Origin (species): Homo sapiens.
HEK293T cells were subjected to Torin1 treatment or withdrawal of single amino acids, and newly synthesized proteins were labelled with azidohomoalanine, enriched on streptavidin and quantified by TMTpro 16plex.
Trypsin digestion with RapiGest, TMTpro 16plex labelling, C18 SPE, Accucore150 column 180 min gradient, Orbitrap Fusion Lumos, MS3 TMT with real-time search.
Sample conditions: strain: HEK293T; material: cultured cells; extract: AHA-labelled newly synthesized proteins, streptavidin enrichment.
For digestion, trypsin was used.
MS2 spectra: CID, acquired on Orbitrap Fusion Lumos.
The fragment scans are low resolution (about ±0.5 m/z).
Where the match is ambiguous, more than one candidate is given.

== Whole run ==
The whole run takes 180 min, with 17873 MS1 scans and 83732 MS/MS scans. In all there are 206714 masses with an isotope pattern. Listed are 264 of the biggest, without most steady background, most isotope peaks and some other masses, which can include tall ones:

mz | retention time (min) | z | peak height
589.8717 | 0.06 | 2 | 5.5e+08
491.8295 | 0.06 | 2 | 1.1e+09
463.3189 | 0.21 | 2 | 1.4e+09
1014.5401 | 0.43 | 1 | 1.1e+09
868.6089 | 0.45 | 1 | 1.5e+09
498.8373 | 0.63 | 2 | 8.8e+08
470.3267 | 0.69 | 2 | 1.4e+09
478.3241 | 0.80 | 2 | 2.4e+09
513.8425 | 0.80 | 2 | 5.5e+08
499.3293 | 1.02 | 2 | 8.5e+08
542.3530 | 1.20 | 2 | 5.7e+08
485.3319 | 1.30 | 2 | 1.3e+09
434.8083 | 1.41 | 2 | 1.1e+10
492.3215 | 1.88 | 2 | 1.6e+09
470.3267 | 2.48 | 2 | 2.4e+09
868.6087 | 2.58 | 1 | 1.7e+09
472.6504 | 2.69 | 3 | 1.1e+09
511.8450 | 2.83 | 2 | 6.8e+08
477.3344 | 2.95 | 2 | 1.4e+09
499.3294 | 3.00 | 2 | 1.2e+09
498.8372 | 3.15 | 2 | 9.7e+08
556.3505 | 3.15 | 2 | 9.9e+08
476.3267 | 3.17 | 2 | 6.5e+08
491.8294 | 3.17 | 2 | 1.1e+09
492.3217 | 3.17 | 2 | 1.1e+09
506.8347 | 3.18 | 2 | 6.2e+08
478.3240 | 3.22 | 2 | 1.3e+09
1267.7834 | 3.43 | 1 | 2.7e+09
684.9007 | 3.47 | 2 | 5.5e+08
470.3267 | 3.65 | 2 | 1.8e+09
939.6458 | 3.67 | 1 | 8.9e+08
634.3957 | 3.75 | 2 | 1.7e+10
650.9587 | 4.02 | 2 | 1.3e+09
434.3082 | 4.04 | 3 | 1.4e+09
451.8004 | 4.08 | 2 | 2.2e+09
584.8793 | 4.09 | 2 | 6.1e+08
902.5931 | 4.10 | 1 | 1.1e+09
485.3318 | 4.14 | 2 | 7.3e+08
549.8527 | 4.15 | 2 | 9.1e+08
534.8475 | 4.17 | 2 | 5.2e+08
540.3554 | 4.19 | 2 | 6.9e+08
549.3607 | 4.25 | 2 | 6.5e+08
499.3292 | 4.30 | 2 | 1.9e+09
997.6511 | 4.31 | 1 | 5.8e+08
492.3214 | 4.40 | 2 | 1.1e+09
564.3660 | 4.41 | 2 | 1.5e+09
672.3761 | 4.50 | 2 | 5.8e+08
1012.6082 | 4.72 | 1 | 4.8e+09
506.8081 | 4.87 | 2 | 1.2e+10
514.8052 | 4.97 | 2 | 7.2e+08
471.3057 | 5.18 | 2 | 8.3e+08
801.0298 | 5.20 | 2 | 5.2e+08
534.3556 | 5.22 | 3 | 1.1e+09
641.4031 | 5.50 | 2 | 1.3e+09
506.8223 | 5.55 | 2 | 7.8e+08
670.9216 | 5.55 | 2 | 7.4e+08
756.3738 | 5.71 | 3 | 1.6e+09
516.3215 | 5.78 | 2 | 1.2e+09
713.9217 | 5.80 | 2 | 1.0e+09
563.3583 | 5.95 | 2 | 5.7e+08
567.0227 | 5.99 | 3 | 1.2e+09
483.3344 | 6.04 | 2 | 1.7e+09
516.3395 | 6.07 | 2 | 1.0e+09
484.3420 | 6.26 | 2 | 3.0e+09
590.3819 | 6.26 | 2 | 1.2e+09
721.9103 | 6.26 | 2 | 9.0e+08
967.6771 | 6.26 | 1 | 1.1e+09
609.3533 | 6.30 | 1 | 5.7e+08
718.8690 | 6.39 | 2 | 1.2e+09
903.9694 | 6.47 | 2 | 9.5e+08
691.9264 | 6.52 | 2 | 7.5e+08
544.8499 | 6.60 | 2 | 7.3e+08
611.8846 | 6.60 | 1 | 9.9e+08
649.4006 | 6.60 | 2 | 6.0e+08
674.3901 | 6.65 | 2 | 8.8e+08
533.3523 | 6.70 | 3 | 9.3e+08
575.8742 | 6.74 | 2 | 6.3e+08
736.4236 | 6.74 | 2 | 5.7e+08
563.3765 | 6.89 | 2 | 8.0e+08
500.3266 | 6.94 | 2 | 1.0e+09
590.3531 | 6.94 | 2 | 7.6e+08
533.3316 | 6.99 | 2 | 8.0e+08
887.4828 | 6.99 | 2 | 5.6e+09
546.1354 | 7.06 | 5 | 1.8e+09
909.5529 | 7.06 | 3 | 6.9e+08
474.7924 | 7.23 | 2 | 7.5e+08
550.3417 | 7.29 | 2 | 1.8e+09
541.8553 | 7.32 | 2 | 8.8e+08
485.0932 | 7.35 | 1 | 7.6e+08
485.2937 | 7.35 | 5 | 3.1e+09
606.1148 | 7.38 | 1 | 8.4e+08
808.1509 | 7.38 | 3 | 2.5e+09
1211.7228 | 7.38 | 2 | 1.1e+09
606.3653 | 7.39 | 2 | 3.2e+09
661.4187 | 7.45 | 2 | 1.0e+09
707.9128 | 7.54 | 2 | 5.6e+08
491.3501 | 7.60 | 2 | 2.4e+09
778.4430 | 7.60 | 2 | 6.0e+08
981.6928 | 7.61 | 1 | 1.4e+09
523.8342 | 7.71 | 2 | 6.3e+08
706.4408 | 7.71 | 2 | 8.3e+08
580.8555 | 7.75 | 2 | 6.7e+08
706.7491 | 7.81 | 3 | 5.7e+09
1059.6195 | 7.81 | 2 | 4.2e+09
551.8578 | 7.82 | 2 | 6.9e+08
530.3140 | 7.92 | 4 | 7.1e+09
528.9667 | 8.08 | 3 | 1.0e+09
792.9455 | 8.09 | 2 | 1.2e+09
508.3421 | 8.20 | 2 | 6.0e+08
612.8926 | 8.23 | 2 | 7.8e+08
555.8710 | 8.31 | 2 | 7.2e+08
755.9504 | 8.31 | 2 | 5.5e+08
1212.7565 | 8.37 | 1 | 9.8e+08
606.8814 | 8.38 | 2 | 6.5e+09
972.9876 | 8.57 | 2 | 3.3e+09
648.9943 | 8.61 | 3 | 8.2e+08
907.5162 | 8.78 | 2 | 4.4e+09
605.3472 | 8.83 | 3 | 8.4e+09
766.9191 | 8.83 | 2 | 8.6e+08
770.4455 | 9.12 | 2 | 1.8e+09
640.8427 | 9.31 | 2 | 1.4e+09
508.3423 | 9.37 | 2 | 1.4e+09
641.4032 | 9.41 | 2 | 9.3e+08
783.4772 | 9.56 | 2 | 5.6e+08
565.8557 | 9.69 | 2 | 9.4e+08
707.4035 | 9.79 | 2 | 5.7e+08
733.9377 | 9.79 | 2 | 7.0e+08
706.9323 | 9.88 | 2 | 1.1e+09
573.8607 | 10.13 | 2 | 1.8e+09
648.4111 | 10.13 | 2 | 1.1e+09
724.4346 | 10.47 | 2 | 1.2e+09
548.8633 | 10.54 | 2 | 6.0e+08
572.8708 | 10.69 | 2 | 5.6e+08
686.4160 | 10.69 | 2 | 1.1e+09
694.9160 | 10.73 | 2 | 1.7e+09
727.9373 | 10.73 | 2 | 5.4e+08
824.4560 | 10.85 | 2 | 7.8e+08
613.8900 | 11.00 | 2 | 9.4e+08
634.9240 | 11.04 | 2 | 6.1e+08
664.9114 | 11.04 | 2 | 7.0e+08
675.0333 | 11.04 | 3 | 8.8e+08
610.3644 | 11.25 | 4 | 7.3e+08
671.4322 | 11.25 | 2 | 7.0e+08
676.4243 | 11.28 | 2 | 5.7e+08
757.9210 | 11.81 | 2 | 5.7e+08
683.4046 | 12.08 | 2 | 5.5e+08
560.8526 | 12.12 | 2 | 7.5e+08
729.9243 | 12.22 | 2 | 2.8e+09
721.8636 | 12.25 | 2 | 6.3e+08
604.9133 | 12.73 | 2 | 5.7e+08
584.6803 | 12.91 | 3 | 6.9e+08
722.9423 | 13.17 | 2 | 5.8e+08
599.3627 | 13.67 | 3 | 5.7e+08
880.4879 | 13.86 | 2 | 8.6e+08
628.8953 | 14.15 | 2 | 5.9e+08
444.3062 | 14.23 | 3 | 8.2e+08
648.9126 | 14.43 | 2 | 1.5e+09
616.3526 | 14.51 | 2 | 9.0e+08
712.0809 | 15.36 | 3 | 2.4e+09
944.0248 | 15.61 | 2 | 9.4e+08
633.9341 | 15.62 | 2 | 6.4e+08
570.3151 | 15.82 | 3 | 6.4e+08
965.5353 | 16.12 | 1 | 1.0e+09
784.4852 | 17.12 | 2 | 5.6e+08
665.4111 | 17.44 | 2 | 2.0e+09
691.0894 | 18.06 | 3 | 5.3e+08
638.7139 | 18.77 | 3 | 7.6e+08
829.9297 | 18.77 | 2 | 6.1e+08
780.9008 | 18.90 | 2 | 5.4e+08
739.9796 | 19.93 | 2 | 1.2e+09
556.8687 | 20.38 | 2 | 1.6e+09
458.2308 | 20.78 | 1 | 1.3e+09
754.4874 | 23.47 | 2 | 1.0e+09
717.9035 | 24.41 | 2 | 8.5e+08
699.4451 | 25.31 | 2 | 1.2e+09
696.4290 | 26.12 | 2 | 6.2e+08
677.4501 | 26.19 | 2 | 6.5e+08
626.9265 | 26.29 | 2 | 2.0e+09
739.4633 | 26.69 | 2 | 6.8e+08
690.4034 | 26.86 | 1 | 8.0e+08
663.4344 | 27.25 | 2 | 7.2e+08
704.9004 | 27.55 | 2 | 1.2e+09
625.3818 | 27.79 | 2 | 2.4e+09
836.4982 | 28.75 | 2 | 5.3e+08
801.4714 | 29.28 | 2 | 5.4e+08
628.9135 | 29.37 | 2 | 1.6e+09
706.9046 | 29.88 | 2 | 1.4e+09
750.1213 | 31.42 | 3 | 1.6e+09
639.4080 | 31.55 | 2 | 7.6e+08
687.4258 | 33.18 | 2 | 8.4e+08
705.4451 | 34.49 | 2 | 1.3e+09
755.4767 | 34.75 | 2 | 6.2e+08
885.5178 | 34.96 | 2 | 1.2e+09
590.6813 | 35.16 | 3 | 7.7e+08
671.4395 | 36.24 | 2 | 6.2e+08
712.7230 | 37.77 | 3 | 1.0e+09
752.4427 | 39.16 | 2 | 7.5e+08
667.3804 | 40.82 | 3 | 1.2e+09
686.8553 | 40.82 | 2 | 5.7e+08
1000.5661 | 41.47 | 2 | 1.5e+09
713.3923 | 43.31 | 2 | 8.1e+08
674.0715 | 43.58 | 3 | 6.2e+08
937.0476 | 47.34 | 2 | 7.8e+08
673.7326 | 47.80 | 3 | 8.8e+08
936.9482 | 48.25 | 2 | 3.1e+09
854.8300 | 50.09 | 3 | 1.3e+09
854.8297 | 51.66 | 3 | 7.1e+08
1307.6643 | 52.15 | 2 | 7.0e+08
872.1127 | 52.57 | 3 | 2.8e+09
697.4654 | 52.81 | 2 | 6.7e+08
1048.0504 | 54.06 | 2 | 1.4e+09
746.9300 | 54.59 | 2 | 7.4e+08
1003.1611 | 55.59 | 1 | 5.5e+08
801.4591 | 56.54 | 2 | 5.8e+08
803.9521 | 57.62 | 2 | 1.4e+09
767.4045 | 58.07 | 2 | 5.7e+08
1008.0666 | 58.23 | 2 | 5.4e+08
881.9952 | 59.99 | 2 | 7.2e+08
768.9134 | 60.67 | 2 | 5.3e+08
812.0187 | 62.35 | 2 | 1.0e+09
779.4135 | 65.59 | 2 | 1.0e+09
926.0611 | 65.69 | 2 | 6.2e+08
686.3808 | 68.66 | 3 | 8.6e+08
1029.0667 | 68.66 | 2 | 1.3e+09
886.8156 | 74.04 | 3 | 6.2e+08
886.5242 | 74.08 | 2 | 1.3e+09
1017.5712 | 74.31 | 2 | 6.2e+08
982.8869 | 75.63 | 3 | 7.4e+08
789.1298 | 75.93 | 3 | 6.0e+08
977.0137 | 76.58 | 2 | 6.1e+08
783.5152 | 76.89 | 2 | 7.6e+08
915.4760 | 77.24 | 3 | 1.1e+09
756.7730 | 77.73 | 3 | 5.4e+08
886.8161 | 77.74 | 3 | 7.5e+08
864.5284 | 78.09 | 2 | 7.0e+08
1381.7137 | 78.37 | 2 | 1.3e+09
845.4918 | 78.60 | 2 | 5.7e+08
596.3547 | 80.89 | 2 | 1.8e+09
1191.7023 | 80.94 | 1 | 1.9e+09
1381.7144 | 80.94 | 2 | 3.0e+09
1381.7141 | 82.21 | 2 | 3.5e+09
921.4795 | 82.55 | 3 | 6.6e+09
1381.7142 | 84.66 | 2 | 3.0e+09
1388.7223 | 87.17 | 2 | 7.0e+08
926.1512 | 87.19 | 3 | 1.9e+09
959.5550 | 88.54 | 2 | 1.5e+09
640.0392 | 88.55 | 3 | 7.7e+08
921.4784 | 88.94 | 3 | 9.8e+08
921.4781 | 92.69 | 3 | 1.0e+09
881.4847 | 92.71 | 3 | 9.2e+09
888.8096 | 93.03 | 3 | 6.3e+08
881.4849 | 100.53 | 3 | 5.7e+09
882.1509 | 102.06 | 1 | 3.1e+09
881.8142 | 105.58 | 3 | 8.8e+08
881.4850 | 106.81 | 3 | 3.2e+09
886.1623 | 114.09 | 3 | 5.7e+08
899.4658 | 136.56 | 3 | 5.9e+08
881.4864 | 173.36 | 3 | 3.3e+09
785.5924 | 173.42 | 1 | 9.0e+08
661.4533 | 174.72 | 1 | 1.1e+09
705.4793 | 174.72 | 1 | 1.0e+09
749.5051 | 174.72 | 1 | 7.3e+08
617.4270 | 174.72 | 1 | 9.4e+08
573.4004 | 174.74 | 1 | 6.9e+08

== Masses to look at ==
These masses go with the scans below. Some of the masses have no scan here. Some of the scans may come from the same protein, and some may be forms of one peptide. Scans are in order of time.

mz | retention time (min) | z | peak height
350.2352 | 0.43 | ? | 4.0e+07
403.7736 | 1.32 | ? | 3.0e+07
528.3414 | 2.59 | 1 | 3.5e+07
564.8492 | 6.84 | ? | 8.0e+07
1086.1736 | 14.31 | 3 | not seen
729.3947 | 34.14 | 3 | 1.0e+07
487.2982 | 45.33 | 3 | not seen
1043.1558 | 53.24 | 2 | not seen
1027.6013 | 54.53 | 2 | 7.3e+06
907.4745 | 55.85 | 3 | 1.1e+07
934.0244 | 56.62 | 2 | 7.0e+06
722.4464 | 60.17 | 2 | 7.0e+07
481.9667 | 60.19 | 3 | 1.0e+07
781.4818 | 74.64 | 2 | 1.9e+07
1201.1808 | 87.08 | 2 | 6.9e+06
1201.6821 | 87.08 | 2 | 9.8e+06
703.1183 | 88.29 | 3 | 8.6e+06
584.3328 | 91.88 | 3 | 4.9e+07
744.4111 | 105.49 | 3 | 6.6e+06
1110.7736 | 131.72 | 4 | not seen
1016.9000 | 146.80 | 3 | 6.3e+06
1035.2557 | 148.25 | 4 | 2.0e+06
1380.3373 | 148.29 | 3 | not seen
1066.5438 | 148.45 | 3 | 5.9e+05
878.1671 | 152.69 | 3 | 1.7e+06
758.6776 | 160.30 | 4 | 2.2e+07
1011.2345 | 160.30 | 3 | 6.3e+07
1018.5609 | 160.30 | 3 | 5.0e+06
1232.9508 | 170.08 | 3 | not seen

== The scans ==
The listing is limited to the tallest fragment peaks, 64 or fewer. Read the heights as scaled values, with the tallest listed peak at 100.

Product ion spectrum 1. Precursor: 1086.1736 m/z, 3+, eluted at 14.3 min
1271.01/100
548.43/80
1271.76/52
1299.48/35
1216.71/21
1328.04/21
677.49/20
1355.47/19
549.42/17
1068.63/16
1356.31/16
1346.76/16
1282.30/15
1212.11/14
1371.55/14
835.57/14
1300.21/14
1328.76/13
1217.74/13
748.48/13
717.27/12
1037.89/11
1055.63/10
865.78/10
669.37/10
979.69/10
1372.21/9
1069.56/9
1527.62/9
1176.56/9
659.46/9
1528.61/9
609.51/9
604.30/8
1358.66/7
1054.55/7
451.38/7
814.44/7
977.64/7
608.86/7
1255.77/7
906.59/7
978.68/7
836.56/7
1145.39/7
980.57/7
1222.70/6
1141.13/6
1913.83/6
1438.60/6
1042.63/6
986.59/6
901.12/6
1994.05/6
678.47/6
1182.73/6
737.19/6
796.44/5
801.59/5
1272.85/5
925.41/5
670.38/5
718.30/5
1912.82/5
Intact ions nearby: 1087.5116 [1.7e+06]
Possible peptides:
1) (+42.01)-AESGESGGPPGSQDSAAGAEGAGAPAAAASAEPK(+304.21) (confidence 0.99)
Peak annotations:
451.38: y1
548.43: y2
677.49: y3
748.48: y4
835.57: y5
906.59: y6
977.64: y7
1216.71: y10
608.86: y10++
737.19: y14++
801.59: y15++
865.78: y17++
901.12: y18++
1037.89: y21++
1145.39: y23++
1271.01: y26++
1299.48: y27++
1328.04: y28++
1371.55: y29++
717.27: b8
814.44: b9
1527.62: b17
1912.82: b22
1355.47: b32++
659.46: y3-H2O
796.44: b9-H2O
1438.60: b16-H2O
549.42: y2 isotope
678.47: y3 isotope
718.30: b8 isotope
836.56: y5 isotope
1217.74: y10 isotope
1528.61: b17 isotope
1913.83: b22 isotope

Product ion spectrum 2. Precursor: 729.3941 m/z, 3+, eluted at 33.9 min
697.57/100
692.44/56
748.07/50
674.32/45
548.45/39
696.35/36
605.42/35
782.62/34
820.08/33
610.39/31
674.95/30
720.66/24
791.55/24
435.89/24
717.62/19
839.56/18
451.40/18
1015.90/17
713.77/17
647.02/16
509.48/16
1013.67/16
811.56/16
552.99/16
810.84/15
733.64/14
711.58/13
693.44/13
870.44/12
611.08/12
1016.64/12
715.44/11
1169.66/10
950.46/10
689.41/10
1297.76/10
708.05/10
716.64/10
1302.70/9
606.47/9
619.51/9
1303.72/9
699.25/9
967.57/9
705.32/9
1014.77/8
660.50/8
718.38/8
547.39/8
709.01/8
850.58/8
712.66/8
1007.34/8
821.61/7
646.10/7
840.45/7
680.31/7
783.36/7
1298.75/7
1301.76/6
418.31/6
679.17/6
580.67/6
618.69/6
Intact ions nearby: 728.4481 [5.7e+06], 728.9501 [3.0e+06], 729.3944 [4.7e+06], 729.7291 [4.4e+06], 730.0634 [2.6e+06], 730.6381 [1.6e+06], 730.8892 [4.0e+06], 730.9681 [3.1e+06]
Possible peptides:
1) (+304.21)-IESVHFSDQFSGPK(+304.21) (confidence 0.99)
Peak annotations:
451.40: y1
548.45: y2
605.42: y3
692.44: y4
839.56: y5
967.57: y6
1169.66: y8
418.31: b1
547.39: b2
733.64: b4
870.44: b5
435.89: b5++
509.48: b6++
552.99: b7++
610.39: b8++
674.32: b9++
748.07: b10++
791.55: b11++
820.08: b12++
821.61: y5-H2O
715.44: b4-H2O
782.62: b11-H2O++
693.44: y4 isotope
840.45: y5 isotope

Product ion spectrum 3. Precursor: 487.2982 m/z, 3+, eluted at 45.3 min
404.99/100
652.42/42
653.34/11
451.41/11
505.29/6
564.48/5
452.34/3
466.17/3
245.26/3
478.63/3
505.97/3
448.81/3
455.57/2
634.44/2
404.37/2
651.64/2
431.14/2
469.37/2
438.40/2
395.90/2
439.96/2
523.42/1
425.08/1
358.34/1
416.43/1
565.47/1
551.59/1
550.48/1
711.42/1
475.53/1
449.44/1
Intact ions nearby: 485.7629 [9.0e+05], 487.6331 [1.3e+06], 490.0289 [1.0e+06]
Possible peptides:
1) (+304.21)-FTVPM(+15.99)LK(+304.21) (confidence 0.98)
Peak annotations:
451.41: y1
564.48: y2
404.99: y4++
652.42: b3
448.81: b5++
634.44: b3-H2O
565.47: y2 isotope
653.34: b3 isotope

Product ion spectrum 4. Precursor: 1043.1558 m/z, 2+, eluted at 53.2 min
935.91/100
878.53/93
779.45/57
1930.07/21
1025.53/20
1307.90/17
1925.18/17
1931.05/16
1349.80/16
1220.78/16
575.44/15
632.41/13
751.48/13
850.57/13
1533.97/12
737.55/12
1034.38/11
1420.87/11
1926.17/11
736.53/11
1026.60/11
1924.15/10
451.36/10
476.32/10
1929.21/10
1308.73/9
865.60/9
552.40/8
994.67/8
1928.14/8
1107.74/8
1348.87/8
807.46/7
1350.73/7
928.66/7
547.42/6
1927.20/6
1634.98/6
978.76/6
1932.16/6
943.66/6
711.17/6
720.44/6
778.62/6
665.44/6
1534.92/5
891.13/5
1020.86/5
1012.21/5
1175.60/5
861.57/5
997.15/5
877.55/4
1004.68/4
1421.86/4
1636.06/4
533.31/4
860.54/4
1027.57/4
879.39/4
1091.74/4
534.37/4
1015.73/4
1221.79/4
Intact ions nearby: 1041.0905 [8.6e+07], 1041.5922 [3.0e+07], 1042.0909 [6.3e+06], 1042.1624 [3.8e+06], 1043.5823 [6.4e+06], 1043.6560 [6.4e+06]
Possible peptides:
1) (+304.21)-K(+304.21)QELLEALTK(+304.21) (confidence 0.99)
Peak annotations:
451.36: y1
552.40: y2
665.44: y3
736.53: y4
978.76: y6
1091.74: y7
1348.87: y9
737.55: b1
994.67: b3
1107.74: b4
1349.80: b6
1420.87: b7
1533.97: b8
1634.98: b9
865.60: b2 or y5
1220.78: y8 or b5
1034.38: precursor-H2O++
1350.73: b6 isotope
1421.86: b7 isotope
1534.92: b8 isotope
1636.06: b9 isotope

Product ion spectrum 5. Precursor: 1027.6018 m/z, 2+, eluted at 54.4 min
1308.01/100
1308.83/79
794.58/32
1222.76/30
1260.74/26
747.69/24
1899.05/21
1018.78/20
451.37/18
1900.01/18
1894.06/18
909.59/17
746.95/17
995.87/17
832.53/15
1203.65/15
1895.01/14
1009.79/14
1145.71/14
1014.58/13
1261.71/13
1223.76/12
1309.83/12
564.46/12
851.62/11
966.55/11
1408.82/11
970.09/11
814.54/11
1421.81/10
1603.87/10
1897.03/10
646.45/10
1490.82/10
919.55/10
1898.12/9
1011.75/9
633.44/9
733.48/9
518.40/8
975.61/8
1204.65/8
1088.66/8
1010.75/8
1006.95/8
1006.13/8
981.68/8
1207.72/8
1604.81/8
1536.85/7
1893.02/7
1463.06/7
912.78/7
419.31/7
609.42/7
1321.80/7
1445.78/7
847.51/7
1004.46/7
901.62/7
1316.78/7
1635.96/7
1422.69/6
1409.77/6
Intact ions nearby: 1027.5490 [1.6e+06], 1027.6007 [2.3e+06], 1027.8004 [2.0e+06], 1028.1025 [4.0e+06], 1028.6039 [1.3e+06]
Possible peptides:
1) (+304.21)-NVQSVSIIDTELK(+304.21) (confidence 0.99)
Peak annotations:
451.37: y1
564.46: y2
794.58: y4
909.59: y5
1222.76: y8
1321.80: y9
1408.82: y10
1536.85: y11
1635.96: y12
419.31: b1
518.40: b2
646.45: b3
733.48: b4
832.53: b5
919.55: b6
1145.71: b8
1260.74: b9
1490.82: b11
1603.87: b12
814.54: b5-H2O
901.62: b6-H2O
1014.58: b7-H2O
1018.78: precursor-H2O++
1223.76: y8 isotope
1261.71: b9 isotope
1409.77: y10 isotope
1604.81: b12 isotope

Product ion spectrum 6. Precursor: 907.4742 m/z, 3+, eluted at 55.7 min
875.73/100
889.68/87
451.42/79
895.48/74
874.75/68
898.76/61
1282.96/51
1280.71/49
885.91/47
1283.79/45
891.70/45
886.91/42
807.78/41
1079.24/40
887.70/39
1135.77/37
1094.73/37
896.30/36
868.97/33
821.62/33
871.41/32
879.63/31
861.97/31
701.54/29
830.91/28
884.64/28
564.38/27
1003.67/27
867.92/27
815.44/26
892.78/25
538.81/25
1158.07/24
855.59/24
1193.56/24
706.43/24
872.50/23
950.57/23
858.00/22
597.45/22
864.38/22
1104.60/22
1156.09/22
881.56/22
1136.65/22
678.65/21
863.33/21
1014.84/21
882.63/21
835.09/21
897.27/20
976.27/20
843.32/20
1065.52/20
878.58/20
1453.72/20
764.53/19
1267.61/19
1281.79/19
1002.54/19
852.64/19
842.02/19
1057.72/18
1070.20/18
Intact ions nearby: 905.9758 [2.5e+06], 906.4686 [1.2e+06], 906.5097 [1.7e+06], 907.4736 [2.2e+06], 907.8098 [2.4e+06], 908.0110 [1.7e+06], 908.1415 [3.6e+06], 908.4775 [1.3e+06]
Possible peptides:
1) (+304.21)-SGAWDESGVFIYTTSNHIK(+304.21) (confidence 0.99)
Peak annotations:
451.42: y1
564.38: y2
701.54: y3
815.44: y4
1003.67: y6
1104.60: y7
1267.61: y8
764.53: y10++
885.91: y13++
706.43: b4
821.62: b5
1094.73: b8
1193.56: b9
597.45: b9++
1453.72: b11
1079.24: b17++
1135.77: b18++
884.64: y5-H2O
1070.20: b17-H2O++
950.57: b6 or y14++

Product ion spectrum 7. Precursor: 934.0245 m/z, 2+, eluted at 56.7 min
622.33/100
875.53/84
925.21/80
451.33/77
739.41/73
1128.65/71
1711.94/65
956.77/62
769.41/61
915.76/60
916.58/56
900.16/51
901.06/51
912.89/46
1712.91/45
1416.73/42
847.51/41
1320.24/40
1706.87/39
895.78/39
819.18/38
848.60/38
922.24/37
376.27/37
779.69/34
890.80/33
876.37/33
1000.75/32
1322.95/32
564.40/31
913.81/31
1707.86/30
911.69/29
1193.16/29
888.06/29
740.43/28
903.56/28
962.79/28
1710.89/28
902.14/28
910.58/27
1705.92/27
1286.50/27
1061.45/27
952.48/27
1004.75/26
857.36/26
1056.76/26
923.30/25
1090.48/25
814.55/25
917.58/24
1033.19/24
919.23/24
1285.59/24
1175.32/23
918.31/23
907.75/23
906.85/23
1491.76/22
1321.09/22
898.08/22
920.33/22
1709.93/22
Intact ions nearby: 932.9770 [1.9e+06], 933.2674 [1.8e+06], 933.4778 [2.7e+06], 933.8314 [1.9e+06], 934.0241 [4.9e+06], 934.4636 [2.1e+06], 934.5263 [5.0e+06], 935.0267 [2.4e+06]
Possible peptides:
1) (+304.21)-ATFDNVTSYLK(+304.21) (confidence 0.99)
Peak annotations:
451.33: y1
564.40: y2
814.55: y4
1128.65: y7
622.33: y8++
1491.76: y10
376.27: b1
739.41: b4
952.48: b6
1416.73: b10
1285.59: b9-H2O
925.21: precursor-H2O++
740.43: b4 isotope

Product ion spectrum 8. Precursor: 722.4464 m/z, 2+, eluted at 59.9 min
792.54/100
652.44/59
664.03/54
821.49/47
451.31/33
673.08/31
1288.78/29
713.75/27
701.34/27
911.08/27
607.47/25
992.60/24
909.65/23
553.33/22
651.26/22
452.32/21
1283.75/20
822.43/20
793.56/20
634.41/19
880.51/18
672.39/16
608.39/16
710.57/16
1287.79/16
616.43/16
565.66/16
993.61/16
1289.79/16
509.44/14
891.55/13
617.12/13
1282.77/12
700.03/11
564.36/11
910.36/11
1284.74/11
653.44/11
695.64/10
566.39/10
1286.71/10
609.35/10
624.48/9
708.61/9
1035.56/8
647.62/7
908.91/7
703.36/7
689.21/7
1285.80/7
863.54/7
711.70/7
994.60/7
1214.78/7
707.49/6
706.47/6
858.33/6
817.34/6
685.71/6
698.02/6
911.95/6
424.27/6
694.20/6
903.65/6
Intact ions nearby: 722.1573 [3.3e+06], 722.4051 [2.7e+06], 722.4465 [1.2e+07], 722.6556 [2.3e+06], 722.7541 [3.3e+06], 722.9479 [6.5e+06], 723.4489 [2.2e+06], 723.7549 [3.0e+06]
Relative to scan 3, this peptide measures about 15.99 Da lighter. Recurring here: scan 3's b3, y1 and y2.
Possible peptides:
1) (+304.21)-FTVPMLK(+304.21) (confidence 0.99)
Peak annotations:
451.31: y1
564.36: y2
792.54: y4
891.55: y5
992.60: y6
452.32: b1
553.33: b2
652.44: b3
880.51: b5
634.41: b3-H2O
424.27: a1
624.48: a3
713.75: precursor-H2O++
653.44: b3 isotope
793.56: y4 isotope

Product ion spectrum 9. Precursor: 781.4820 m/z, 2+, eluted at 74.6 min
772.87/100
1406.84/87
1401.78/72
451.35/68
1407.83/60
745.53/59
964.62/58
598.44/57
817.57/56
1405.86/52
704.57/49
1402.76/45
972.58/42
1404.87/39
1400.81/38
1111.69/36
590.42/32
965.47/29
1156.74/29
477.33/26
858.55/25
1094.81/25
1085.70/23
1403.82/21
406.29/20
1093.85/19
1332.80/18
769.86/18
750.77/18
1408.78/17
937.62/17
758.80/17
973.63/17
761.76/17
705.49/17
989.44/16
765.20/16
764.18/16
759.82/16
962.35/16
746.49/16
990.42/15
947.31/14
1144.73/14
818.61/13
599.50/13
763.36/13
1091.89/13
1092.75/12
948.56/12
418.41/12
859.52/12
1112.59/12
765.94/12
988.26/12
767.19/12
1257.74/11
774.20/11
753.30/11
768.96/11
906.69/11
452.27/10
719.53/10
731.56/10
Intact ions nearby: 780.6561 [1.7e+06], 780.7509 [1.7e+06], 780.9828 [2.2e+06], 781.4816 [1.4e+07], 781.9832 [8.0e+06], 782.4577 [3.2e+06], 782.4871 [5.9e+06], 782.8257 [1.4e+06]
Possible peptides:
1) (+304.21)-TALNLFFK(+304.21) (confidence 0.99)
Peak annotations:
451.35: y1
598.44: y2
745.53: y3
858.55: y4
972.58: y5
1085.70: y6
1156.74: y7
406.29: b1
477.33: b2
590.42: b3
704.57: b4
817.57: b5
964.62: b6
1111.69: b7
772.87: precursor-H2O++
452.27: y1 isotope
599.50: y2 isotope
705.49: b4 isotope
746.49: y3 isotope
818.61: b5 isotope
859.52: y4 isotope
965.47: b6 isotope
973.63: y5 isotope
1112.59: b7 isotope

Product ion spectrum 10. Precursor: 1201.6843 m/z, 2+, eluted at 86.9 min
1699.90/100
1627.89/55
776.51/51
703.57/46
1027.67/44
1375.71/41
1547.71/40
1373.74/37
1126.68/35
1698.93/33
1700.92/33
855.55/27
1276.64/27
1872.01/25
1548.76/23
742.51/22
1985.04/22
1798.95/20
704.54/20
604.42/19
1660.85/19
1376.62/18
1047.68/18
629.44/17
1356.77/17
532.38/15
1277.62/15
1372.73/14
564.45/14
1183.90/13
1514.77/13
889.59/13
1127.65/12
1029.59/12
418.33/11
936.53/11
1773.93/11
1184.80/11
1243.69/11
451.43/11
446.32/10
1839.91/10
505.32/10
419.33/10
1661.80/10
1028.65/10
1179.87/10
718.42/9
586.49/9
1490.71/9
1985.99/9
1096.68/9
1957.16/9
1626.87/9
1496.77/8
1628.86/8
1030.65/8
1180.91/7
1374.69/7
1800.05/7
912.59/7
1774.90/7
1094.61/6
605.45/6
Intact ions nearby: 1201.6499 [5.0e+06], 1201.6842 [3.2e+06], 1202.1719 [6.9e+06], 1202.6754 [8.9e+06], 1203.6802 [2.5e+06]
Possible peptides: no peptide assigned

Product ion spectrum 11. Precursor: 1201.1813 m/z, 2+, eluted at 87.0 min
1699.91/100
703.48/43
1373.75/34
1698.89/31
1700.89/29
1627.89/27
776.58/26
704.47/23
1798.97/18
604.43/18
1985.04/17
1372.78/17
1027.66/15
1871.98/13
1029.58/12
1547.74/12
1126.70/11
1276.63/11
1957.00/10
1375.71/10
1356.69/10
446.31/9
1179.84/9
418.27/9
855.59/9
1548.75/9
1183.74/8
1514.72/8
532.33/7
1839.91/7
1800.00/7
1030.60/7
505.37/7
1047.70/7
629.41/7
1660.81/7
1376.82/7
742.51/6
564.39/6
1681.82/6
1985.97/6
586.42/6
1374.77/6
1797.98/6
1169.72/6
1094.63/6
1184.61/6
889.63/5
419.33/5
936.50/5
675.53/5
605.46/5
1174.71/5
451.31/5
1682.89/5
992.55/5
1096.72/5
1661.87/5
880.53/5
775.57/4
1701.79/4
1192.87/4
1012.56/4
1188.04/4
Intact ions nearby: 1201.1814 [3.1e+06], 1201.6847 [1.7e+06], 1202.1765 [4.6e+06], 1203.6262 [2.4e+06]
Possible peptides:
1) (+304.21)-ISVVPTQPGLLLSSSGDGTLR (confidence 0.90)
Peak annotations:
446.31: y4
1372.78: y14
1698.89: y17
1797.98: y18
418.27: b1
505.37: b2
604.43: b3
703.48: b4
1029.58: b7
1126.70: b8
1183.74: b9
629.41: y13-H2O++
1681.82: y17-NH3
586.42: b3-H2O
1012.56: b7-NH3
675.53: a4
1985.04: a18
605.46: b3 isotope
704.47: b4 isotope
1030.60: b7 isotope
1184.61: b9 isotope
1682.89: y17-NH3 isotope

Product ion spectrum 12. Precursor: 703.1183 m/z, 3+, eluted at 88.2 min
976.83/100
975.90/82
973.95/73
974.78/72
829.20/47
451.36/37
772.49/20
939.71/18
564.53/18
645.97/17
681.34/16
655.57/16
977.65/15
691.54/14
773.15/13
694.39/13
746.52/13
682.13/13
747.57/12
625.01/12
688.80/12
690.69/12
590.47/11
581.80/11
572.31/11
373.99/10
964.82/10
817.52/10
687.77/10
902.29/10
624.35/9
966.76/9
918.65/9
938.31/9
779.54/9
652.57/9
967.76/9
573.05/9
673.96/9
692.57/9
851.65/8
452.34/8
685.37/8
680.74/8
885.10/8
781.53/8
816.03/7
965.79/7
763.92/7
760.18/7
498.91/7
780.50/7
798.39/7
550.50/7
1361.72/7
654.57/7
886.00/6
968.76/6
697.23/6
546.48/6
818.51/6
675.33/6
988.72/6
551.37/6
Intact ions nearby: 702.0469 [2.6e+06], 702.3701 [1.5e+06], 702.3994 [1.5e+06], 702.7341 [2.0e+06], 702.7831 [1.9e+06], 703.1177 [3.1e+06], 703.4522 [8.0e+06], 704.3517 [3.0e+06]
Relative to scan 9, this peptide measures about 545.38 Da heavier. Shared peaks include that scan's b3, b5, b6 and y1.
Possible peptides:
1) (+304.21)-TALNLFFK(+304.21)LK(+304.21) (confidence 0.99)
Peak annotations:
451.36: y1
564.53: y2
498.91: y3++
645.97: y5++
816.03: y8++
851.65: y9++
590.47: b3
817.52: b5
964.82: b6
772.49: b8++
829.20: b9++
546.48: y2-H2O
572.31: b3-H2O or y4++
697.23: precursor-H2O+++
452.34: y1 isotope
818.51: b5 isotope
965.79: b6 isotope

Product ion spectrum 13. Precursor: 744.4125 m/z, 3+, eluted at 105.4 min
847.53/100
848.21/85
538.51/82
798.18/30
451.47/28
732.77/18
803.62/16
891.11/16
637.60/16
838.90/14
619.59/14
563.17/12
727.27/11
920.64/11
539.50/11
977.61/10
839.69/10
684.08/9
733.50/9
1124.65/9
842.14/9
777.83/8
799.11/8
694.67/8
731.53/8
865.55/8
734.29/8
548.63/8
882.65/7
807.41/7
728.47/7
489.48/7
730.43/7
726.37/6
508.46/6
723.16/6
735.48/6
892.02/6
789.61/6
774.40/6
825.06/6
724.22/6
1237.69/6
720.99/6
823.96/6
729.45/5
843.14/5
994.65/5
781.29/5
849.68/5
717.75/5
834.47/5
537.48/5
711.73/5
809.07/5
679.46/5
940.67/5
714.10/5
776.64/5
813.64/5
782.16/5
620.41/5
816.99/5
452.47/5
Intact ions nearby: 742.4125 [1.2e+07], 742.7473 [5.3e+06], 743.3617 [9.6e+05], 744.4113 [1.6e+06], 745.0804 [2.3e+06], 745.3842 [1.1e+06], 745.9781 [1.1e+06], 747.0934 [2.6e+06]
Possible peptides:
1) (+304.21)-ELEMIGFIENNVSK(+304.21) (confidence 0.99)
Peak annotations:
451.47: y1
538.51: y2
637.60: y3
865.55: y5
994.65: y6
920.64: b5
977.61: b6
1124.65: b7
563.17: b7++
684.08: b9++
798.18: b11++
847.53: b12++
733.50: y4-H2O
452.47: y1 isotope
539.50: y2 isotope

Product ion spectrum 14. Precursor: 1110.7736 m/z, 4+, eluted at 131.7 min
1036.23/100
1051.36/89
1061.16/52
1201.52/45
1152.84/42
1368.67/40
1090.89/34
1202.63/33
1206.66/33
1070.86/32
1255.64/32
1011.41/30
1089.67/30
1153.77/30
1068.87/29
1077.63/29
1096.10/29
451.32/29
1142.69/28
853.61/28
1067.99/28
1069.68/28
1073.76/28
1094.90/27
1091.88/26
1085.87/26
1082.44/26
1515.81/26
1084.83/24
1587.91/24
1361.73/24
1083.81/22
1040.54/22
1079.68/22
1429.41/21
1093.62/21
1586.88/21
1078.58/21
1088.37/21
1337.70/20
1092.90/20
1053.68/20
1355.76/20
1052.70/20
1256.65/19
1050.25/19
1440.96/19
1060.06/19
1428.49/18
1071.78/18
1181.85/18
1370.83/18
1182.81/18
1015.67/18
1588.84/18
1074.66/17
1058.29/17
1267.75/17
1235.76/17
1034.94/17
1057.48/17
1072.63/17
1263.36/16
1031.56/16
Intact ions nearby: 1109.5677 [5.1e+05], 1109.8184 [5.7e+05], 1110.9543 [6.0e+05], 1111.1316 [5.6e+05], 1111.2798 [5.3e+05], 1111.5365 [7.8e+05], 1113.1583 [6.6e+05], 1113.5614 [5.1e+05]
Possible peptides:
1) (+304.21)-M(+15.99)YTDIQEPMLSAAQEQFGGNPFASLVSNTSSGEGSQPSR with an M+1 precursor (confidence 0.35)
2) (+304.21)-M(+15.99)YTDIQEPMLSAAQEQFGGN(+0.98)PFASLVSNTSSGEGSQPSR (confidence 0.10)
Either deamidation, or the instrument picked a heavier isotope.
Peak annotations, taking the likeliest candidate:
1206.66: y12
1011.41: y20++
1068.87: y22++
1201.52: b7
1152.84: b17++
1202.63: b7 isotope

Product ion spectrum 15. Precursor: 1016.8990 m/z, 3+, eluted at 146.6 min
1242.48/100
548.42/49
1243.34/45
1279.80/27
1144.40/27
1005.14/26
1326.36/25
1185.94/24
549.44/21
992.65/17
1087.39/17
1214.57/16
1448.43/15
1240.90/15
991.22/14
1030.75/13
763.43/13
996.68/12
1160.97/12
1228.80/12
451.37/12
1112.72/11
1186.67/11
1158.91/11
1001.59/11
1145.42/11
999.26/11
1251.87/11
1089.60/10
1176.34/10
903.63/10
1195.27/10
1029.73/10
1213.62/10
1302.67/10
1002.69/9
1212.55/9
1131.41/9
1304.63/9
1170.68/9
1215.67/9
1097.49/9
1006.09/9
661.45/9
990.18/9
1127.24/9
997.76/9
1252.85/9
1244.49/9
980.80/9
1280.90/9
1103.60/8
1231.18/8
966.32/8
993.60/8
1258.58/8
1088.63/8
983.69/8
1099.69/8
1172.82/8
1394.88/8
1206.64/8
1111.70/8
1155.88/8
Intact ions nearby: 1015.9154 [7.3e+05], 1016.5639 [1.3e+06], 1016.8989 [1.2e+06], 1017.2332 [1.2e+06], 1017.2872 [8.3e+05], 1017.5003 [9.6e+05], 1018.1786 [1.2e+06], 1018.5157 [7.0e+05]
Possible peptides:
1) (+304.21)-N(+0.98)LEALALDLM(+15.99)EPEQAVDLTLPK(+304.21) (confidence 0.45)
2) (+304.21)-NLEALALDLM(+15.99)EPEQAVDLTLPK(+304.21) with an M+1 precursor (confidence 0.25)
Either deamidation, or the instrument picked a heavier isotope.
Peak annotations, taking the likeliest candidate:
451.37: y1
548.42: y2
661.45: y3
1089.60: y7
1160.97: y8
1158.91: y18++
1030.75: b7
980.80: b15++
1144.40: b18++
1242.48: b20-H2O++
549.44: y2 isotope

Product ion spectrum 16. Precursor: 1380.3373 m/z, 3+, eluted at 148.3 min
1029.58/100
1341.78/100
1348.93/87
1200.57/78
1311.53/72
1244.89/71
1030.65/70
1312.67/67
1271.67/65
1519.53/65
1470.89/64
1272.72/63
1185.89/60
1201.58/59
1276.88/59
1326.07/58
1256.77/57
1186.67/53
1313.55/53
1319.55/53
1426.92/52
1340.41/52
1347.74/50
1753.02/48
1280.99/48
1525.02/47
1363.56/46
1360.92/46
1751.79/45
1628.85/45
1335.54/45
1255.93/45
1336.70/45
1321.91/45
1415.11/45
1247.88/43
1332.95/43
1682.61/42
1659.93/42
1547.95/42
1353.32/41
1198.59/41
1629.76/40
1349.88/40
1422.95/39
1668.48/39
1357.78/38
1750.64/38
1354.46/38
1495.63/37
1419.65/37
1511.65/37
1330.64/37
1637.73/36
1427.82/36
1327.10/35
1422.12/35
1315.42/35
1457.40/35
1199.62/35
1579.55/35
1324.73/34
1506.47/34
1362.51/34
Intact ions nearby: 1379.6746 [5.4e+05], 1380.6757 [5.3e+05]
Possible peptides:
1) (+304.21)-SMMQSLSQNPDLAAQMMLNNPLFAGNPQLQEQMR with an M+1 precursor (confidence 0.30)
Peak annotations:
1029.58: y8
1200.57: y10
1271.67: y11
1628.85: y14
1311.53: b9
1198.59: b19++
1255.93: b20++
1360.92: b22++
1030.65: y8 isotope
1201.58: y10 isotope
1272.72: y11 isotope
1312.67: b9 isotope
1629.76: y14 isotope

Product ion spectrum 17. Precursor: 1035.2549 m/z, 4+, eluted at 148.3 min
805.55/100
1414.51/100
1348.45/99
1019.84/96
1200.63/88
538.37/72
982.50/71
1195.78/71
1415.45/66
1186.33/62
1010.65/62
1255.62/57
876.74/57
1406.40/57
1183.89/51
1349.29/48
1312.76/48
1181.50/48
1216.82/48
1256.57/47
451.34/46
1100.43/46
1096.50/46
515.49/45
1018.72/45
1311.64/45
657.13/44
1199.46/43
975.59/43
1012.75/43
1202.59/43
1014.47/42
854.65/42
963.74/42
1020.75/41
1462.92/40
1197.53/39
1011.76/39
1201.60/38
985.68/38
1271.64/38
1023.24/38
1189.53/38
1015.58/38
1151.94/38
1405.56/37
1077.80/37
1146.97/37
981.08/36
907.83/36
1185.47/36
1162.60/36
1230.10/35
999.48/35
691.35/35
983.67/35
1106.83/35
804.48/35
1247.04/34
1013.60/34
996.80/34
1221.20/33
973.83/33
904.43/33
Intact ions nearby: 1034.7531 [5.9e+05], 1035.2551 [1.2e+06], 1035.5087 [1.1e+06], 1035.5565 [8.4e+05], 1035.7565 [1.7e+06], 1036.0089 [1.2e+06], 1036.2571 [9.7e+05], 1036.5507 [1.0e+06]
Possible peptides:
1) (+304.21)-SMMQSLSQNPDLAAQMMLNNPLFAGNPQLQEQMR (confidence 0.90)
Peak annotations:
691.35: y5
804.48: y6
1200.63: y10
1271.64: y11
985.68: y17++
1414.51: y25++
982.50: b6
1197.53: b8
1311.64: b9
1255.62: b20++
983.67: b6 isotope
1201.60: y10 isotope

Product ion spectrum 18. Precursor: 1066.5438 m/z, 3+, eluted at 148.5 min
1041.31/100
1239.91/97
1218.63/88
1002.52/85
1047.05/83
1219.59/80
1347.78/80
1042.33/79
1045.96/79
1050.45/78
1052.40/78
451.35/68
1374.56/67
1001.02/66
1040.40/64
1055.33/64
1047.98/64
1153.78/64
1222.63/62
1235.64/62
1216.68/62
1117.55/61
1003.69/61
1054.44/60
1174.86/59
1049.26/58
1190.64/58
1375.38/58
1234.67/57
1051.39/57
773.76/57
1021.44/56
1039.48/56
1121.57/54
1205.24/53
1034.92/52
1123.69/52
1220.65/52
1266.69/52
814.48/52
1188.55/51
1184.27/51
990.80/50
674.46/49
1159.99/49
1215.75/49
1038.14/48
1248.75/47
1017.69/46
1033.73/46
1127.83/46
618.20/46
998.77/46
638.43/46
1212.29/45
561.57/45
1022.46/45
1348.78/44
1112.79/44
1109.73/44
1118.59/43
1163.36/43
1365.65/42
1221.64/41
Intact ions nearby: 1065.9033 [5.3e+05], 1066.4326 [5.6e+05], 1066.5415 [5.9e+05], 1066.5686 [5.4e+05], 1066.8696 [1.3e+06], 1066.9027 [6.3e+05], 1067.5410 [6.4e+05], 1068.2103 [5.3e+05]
Possible peptides:
1) (+304.21)-YGLPDSLAILSEMGEVTDGMM(+15.99)DTK(+304.21) (confidence 0.80)
2) (+304.21)-YGLPDSLAILSEMGEVTDGM(+15.99)MDTK(+304.21) (confidence 0.10)
The doubt is over which residue is modified.
Peak annotations, taking the likeliest candidate:
451.35: y1
814.48: y4
1002.52: y6
1117.55: y7
1218.63: y8
1039.48: y16++
1174.86: y19++
1365.65: y23++
638.43: b3
1121.57: b8
1234.67: b9
1347.78: b10
990.80: b16++
1041.31: b17++
1003.69: y6 isotope
1118.59: y7 isotope
1219.59: y8 isotope
1348.78: b10 isotope

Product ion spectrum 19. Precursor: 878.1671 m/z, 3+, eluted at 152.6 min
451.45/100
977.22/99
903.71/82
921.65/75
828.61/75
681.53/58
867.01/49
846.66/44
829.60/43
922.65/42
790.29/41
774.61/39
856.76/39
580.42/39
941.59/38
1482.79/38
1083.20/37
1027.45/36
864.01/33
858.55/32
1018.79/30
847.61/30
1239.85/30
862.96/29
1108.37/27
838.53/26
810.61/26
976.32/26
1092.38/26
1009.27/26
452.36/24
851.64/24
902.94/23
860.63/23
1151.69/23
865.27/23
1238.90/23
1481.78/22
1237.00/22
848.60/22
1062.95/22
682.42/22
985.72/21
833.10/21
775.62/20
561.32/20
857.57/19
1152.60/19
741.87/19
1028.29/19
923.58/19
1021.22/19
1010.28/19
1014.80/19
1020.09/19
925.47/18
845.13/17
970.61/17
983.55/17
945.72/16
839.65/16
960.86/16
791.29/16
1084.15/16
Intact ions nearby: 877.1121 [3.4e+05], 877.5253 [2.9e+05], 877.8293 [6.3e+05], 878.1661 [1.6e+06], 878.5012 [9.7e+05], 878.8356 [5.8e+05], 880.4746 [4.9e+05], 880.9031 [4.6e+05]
Possible peptides:
1) (+304.21)-GLLSVFPADYNPLLFTEK(+304.21) (confidence 0.99)
Peak annotations:
451.45: y1
580.42: y2
681.53: y3
828.61: y4
941.59: y5
1151.69: y7
856.76: y12++
774.61: b5
921.65: b6
1018.79: b7
1481.78: b11
790.29: b12++
846.66: b13++
1027.45: b16++
810.61: y4-H2O
970.61: y14-H2O++
452.36: y1 isotope
682.42: y3 isotope
775.62: b5 isotope
829.60: y4 isotope
922.65: b6 isotope
1152.60: y7 isotope

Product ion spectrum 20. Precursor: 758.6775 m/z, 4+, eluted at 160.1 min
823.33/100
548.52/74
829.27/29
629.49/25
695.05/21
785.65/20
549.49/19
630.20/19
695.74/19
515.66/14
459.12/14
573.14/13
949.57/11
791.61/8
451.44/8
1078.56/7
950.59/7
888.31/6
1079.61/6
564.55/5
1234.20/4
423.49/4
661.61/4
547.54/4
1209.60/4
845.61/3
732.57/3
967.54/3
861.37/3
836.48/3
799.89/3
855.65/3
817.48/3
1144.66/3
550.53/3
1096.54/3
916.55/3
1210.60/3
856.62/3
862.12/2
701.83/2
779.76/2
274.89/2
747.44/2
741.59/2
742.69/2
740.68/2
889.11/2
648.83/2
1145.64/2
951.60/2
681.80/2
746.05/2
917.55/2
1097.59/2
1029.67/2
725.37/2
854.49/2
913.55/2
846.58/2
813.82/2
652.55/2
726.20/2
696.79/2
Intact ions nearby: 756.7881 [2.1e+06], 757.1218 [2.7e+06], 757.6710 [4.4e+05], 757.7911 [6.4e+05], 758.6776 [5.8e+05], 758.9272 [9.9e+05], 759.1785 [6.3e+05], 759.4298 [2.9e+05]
Possible peptides:
1) (+304.21)-NLEALALDLMEPEQAVDLTLPK(+304.21) (confidence 0.90)
Peak annotations:
451.44: y1
548.52: y2
274.89: y2++
888.31: y13++
732.57: b4
845.61: b5
916.55: b6
459.12: b6++
1144.66: b8
573.14: b8++
629.49: b9++
695.05: b10++
549.49: y2 isotope
846.58: b5 isotope
917.55: b6 isotope
1145.64: b8 isotope

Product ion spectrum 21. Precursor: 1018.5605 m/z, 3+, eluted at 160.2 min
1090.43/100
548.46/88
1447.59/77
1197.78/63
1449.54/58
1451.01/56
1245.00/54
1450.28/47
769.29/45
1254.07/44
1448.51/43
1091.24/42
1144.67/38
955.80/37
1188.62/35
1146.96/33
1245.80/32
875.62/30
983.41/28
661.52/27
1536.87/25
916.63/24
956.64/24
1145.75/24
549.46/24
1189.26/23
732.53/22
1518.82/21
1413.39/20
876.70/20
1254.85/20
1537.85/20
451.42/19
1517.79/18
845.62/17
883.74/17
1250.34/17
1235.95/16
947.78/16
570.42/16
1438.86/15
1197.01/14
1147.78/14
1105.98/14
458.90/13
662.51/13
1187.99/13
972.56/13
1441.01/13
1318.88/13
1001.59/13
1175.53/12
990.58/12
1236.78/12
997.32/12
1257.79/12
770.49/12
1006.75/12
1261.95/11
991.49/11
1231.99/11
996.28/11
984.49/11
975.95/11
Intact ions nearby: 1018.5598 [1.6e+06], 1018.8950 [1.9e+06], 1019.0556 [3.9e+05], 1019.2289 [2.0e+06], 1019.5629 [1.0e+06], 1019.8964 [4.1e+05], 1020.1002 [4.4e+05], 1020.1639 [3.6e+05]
Compared with scan 20, this peptide measures about 21.98 Da heavier. Shared peaks include scan 20's b4, b5, b6, b8, y1 and y2.
Possible peptides:
1) (+304.21)-NLEALALDLMEPEQAVDLTLPK(+304.21) and a sodium ion in place of a proton (+21.982 Da), position not fixed by the fragments (confidence 0.90)
Peak annotations:
451.42: y1
548.46: y2
661.52: y3
875.62: y5
990.58: y6
1536.87: y11
769.29: y11++
955.80: y14++
1261.95: y20++
732.53: b4
845.62: b5
916.63: b6
1144.67: b8
1257.79: b9
1517.79: b11
883.74: b13++
947.78: b14++
1090.43: b17++
1146.96: b18++
1254.07: b20++
1245.00: b20-H2O++
1197.01: y19++ or b19++
549.46: y2 isotope
662.51: y3 isotope
876.70: y5 isotope
1145.75: b8 isotope
1537.85: y11 isotope

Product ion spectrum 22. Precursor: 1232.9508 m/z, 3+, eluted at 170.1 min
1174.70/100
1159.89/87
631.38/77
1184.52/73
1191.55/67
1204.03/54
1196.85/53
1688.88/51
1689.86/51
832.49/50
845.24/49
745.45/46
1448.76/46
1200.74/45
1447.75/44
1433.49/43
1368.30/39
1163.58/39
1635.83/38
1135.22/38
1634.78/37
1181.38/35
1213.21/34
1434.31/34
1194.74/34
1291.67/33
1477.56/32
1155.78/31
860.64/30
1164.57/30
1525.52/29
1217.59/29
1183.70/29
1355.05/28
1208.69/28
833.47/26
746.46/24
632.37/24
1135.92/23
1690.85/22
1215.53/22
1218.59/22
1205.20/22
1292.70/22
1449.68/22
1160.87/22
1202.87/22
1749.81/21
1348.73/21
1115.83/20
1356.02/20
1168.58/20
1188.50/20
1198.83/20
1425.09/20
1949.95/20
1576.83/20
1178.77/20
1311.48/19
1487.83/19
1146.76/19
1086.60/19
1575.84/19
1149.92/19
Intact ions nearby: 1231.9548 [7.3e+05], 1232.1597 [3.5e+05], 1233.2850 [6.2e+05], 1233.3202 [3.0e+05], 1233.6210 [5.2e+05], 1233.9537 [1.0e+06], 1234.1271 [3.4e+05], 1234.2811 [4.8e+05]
Possible peptides:
1) (+304.21)-QLLSNPEMMVQIMENPFVQSMLSNPDLMR (confidence 0.90)
Peak annotations:
631.38: y5
745.45: y6
832.49: y7
1163.58: y10
1291.67: y11
1634.78: y14
860.64: b5
1086.60: b7
1217.59: b8
1348.73: b9
1447.75: b10
1575.84: b11
1688.88: b12
1204.03: b18++
1311.48: b20++
1433.49: b22++
1194.74: b18-H2O++
632.37: y5 isotope
833.47: y7 isotope
1164.57: y10 isotope
1218.59: b8 isotope
1292.70: y11 isotope
1448.76: b10 isotope
1576.83: b11 isotope
1635.83: y14 isotope
1689.86: b12 isotope

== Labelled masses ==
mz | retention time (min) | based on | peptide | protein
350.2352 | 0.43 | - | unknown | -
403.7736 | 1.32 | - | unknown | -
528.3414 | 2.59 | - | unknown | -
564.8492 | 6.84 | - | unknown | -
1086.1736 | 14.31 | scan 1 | (+42.01)-AESGESGGPPGSQDSAAGAEGAGAPAAAASAEPK(+304.21) | UBQLN1
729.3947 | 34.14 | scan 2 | (+304.21)-IESVHFSDQFSGPK(+304.21) | CCDC47
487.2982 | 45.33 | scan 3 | (+304.21)-FTVPM(+15.99)LK(+304.21) | XRCC6
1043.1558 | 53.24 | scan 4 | (+304.21)-K(+304.21)QELLEALTK(+304.21) | XRCC6
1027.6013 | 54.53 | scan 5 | (+304.21)-NVQSVSIIDTELK(+304.21) | TRIP13
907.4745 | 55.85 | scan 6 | (+304.21)-SGAWDESGVFIYTTSNHIK(+304.21) | COPA
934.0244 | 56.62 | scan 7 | (+304.21)-ATFDNVTSYLK(+304.21) | WDR4
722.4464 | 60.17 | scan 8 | (+304.21)-FTVPMLK(+304.21) | XRCC6
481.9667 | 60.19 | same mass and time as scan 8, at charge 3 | (+304.21)-FTVPMLK(+304.21) | XRCC6
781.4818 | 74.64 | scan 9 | (+304.21)-TALNLFFK(+304.21) | COPA
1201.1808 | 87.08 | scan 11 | (+304.21)-ISVVPTQPGLLLSSSGDGTLR | WDR4
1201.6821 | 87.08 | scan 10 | unknown | -
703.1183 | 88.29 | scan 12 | (+304.21)-TALNLFFK(+304.21)LK(+304.21) | COPA
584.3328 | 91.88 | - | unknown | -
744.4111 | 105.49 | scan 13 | (+304.21)-ELEMIGFIENNVSK(+304.21) | TRIP13
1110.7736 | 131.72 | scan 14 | (+304.21)-M(+15.99)YTDIQEPMLSAAQEQFGGNPFASLVSNTSSGEGSQPSR with an M+1 precursor (only a guess) | UBQLN1, if the peptide is right
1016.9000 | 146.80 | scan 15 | (+304.21)-N(+0.98)LEALALDLM(+15.99)EPEQAVDLTLPK(+304.21) (only a guess) | XRCC6, if the peptide is right
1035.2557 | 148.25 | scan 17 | (+304.21)-SMMQSLSQNPDLAAQMMLNNPLFAGNPQLQEQMR | UBQLN1
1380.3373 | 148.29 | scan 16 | (+304.21)-SMMQSLSQNPDLAAQMMLNNPLFAGNPQLQEQMR with an M+1 precursor (only a guess) | UBQLN1, if the peptide is right
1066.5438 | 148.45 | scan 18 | (+304.21)-YGLPDSLAILSEMGEVTDGMM(+15.99)DTK(+304.21) (site uncertain) | CCDC47
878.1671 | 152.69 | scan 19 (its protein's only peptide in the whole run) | (+304.21)-GLLSVFPADYNPLLFTEK(+304.21) | RAD54B (rests on one peptide)
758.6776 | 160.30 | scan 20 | (+304.21)-NLEALALDLMEPEQAVDLTLPK(+304.21) | XRCC6
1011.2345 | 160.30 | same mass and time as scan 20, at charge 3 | (+304.21)-NLEALALDLMEPEQAVDLTLPK(+304.21) | XRCC6
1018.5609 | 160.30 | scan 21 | (+304.21)-NLEALALDLMEPEQAVDLTLPK(+304.21) plus a sodium ion in place of a proton (+21.982 Da), site not determined | XRCC6
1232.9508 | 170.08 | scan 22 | (+304.21)-QLLSNPEMMVQIMENPFVQSMLSNPDLMR | UBQLN1

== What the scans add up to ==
- Scans 1, 17 and 22: 3 peptides of Ubiquilin-1 (UBQLN1, Q9UMX0). These scans cover residues 2-35, 178-206 and 402-435 of its 589 residues. Scans 14 and 16 may belong here too.
- Scans 2 and 18: 2 peptides of PAT complex subunit CCDC47 (CCDC47, Q96A33). These scans cover residues 293-316 and 328-341 of its 483 residues.
- Scans 3, 4, 8, 20 and 21: 3 peptides of X-ray repair cross-complementing protein 6 (XRCC6, P12956). These scans cover residues 489-510, 576-582 and 596-605 of its 609 residues. Scan 15 may belong here too.
- Scans 5 and 13: 2 peptides of Pachytene checkpoint protein 2 homolog (TRIP13, Q15645). These scans cover residues 69-81 and 355-368 of its 432 residues.
- Scans 6, 9 and 12: 3 peptides of Coatomer subunit alpha (COPA, P53621). These scans cover residues 532-550 and 1107-1116 of its 1224 residues.
- Scans 7 and 11: 2 peptides of tRNA (guanine-N(7)-)-methyltransferase non-catalytic subunit WDR4 (WDR4, P57081). These scans cover residues 194-214 and 363-373 of its 412 residues.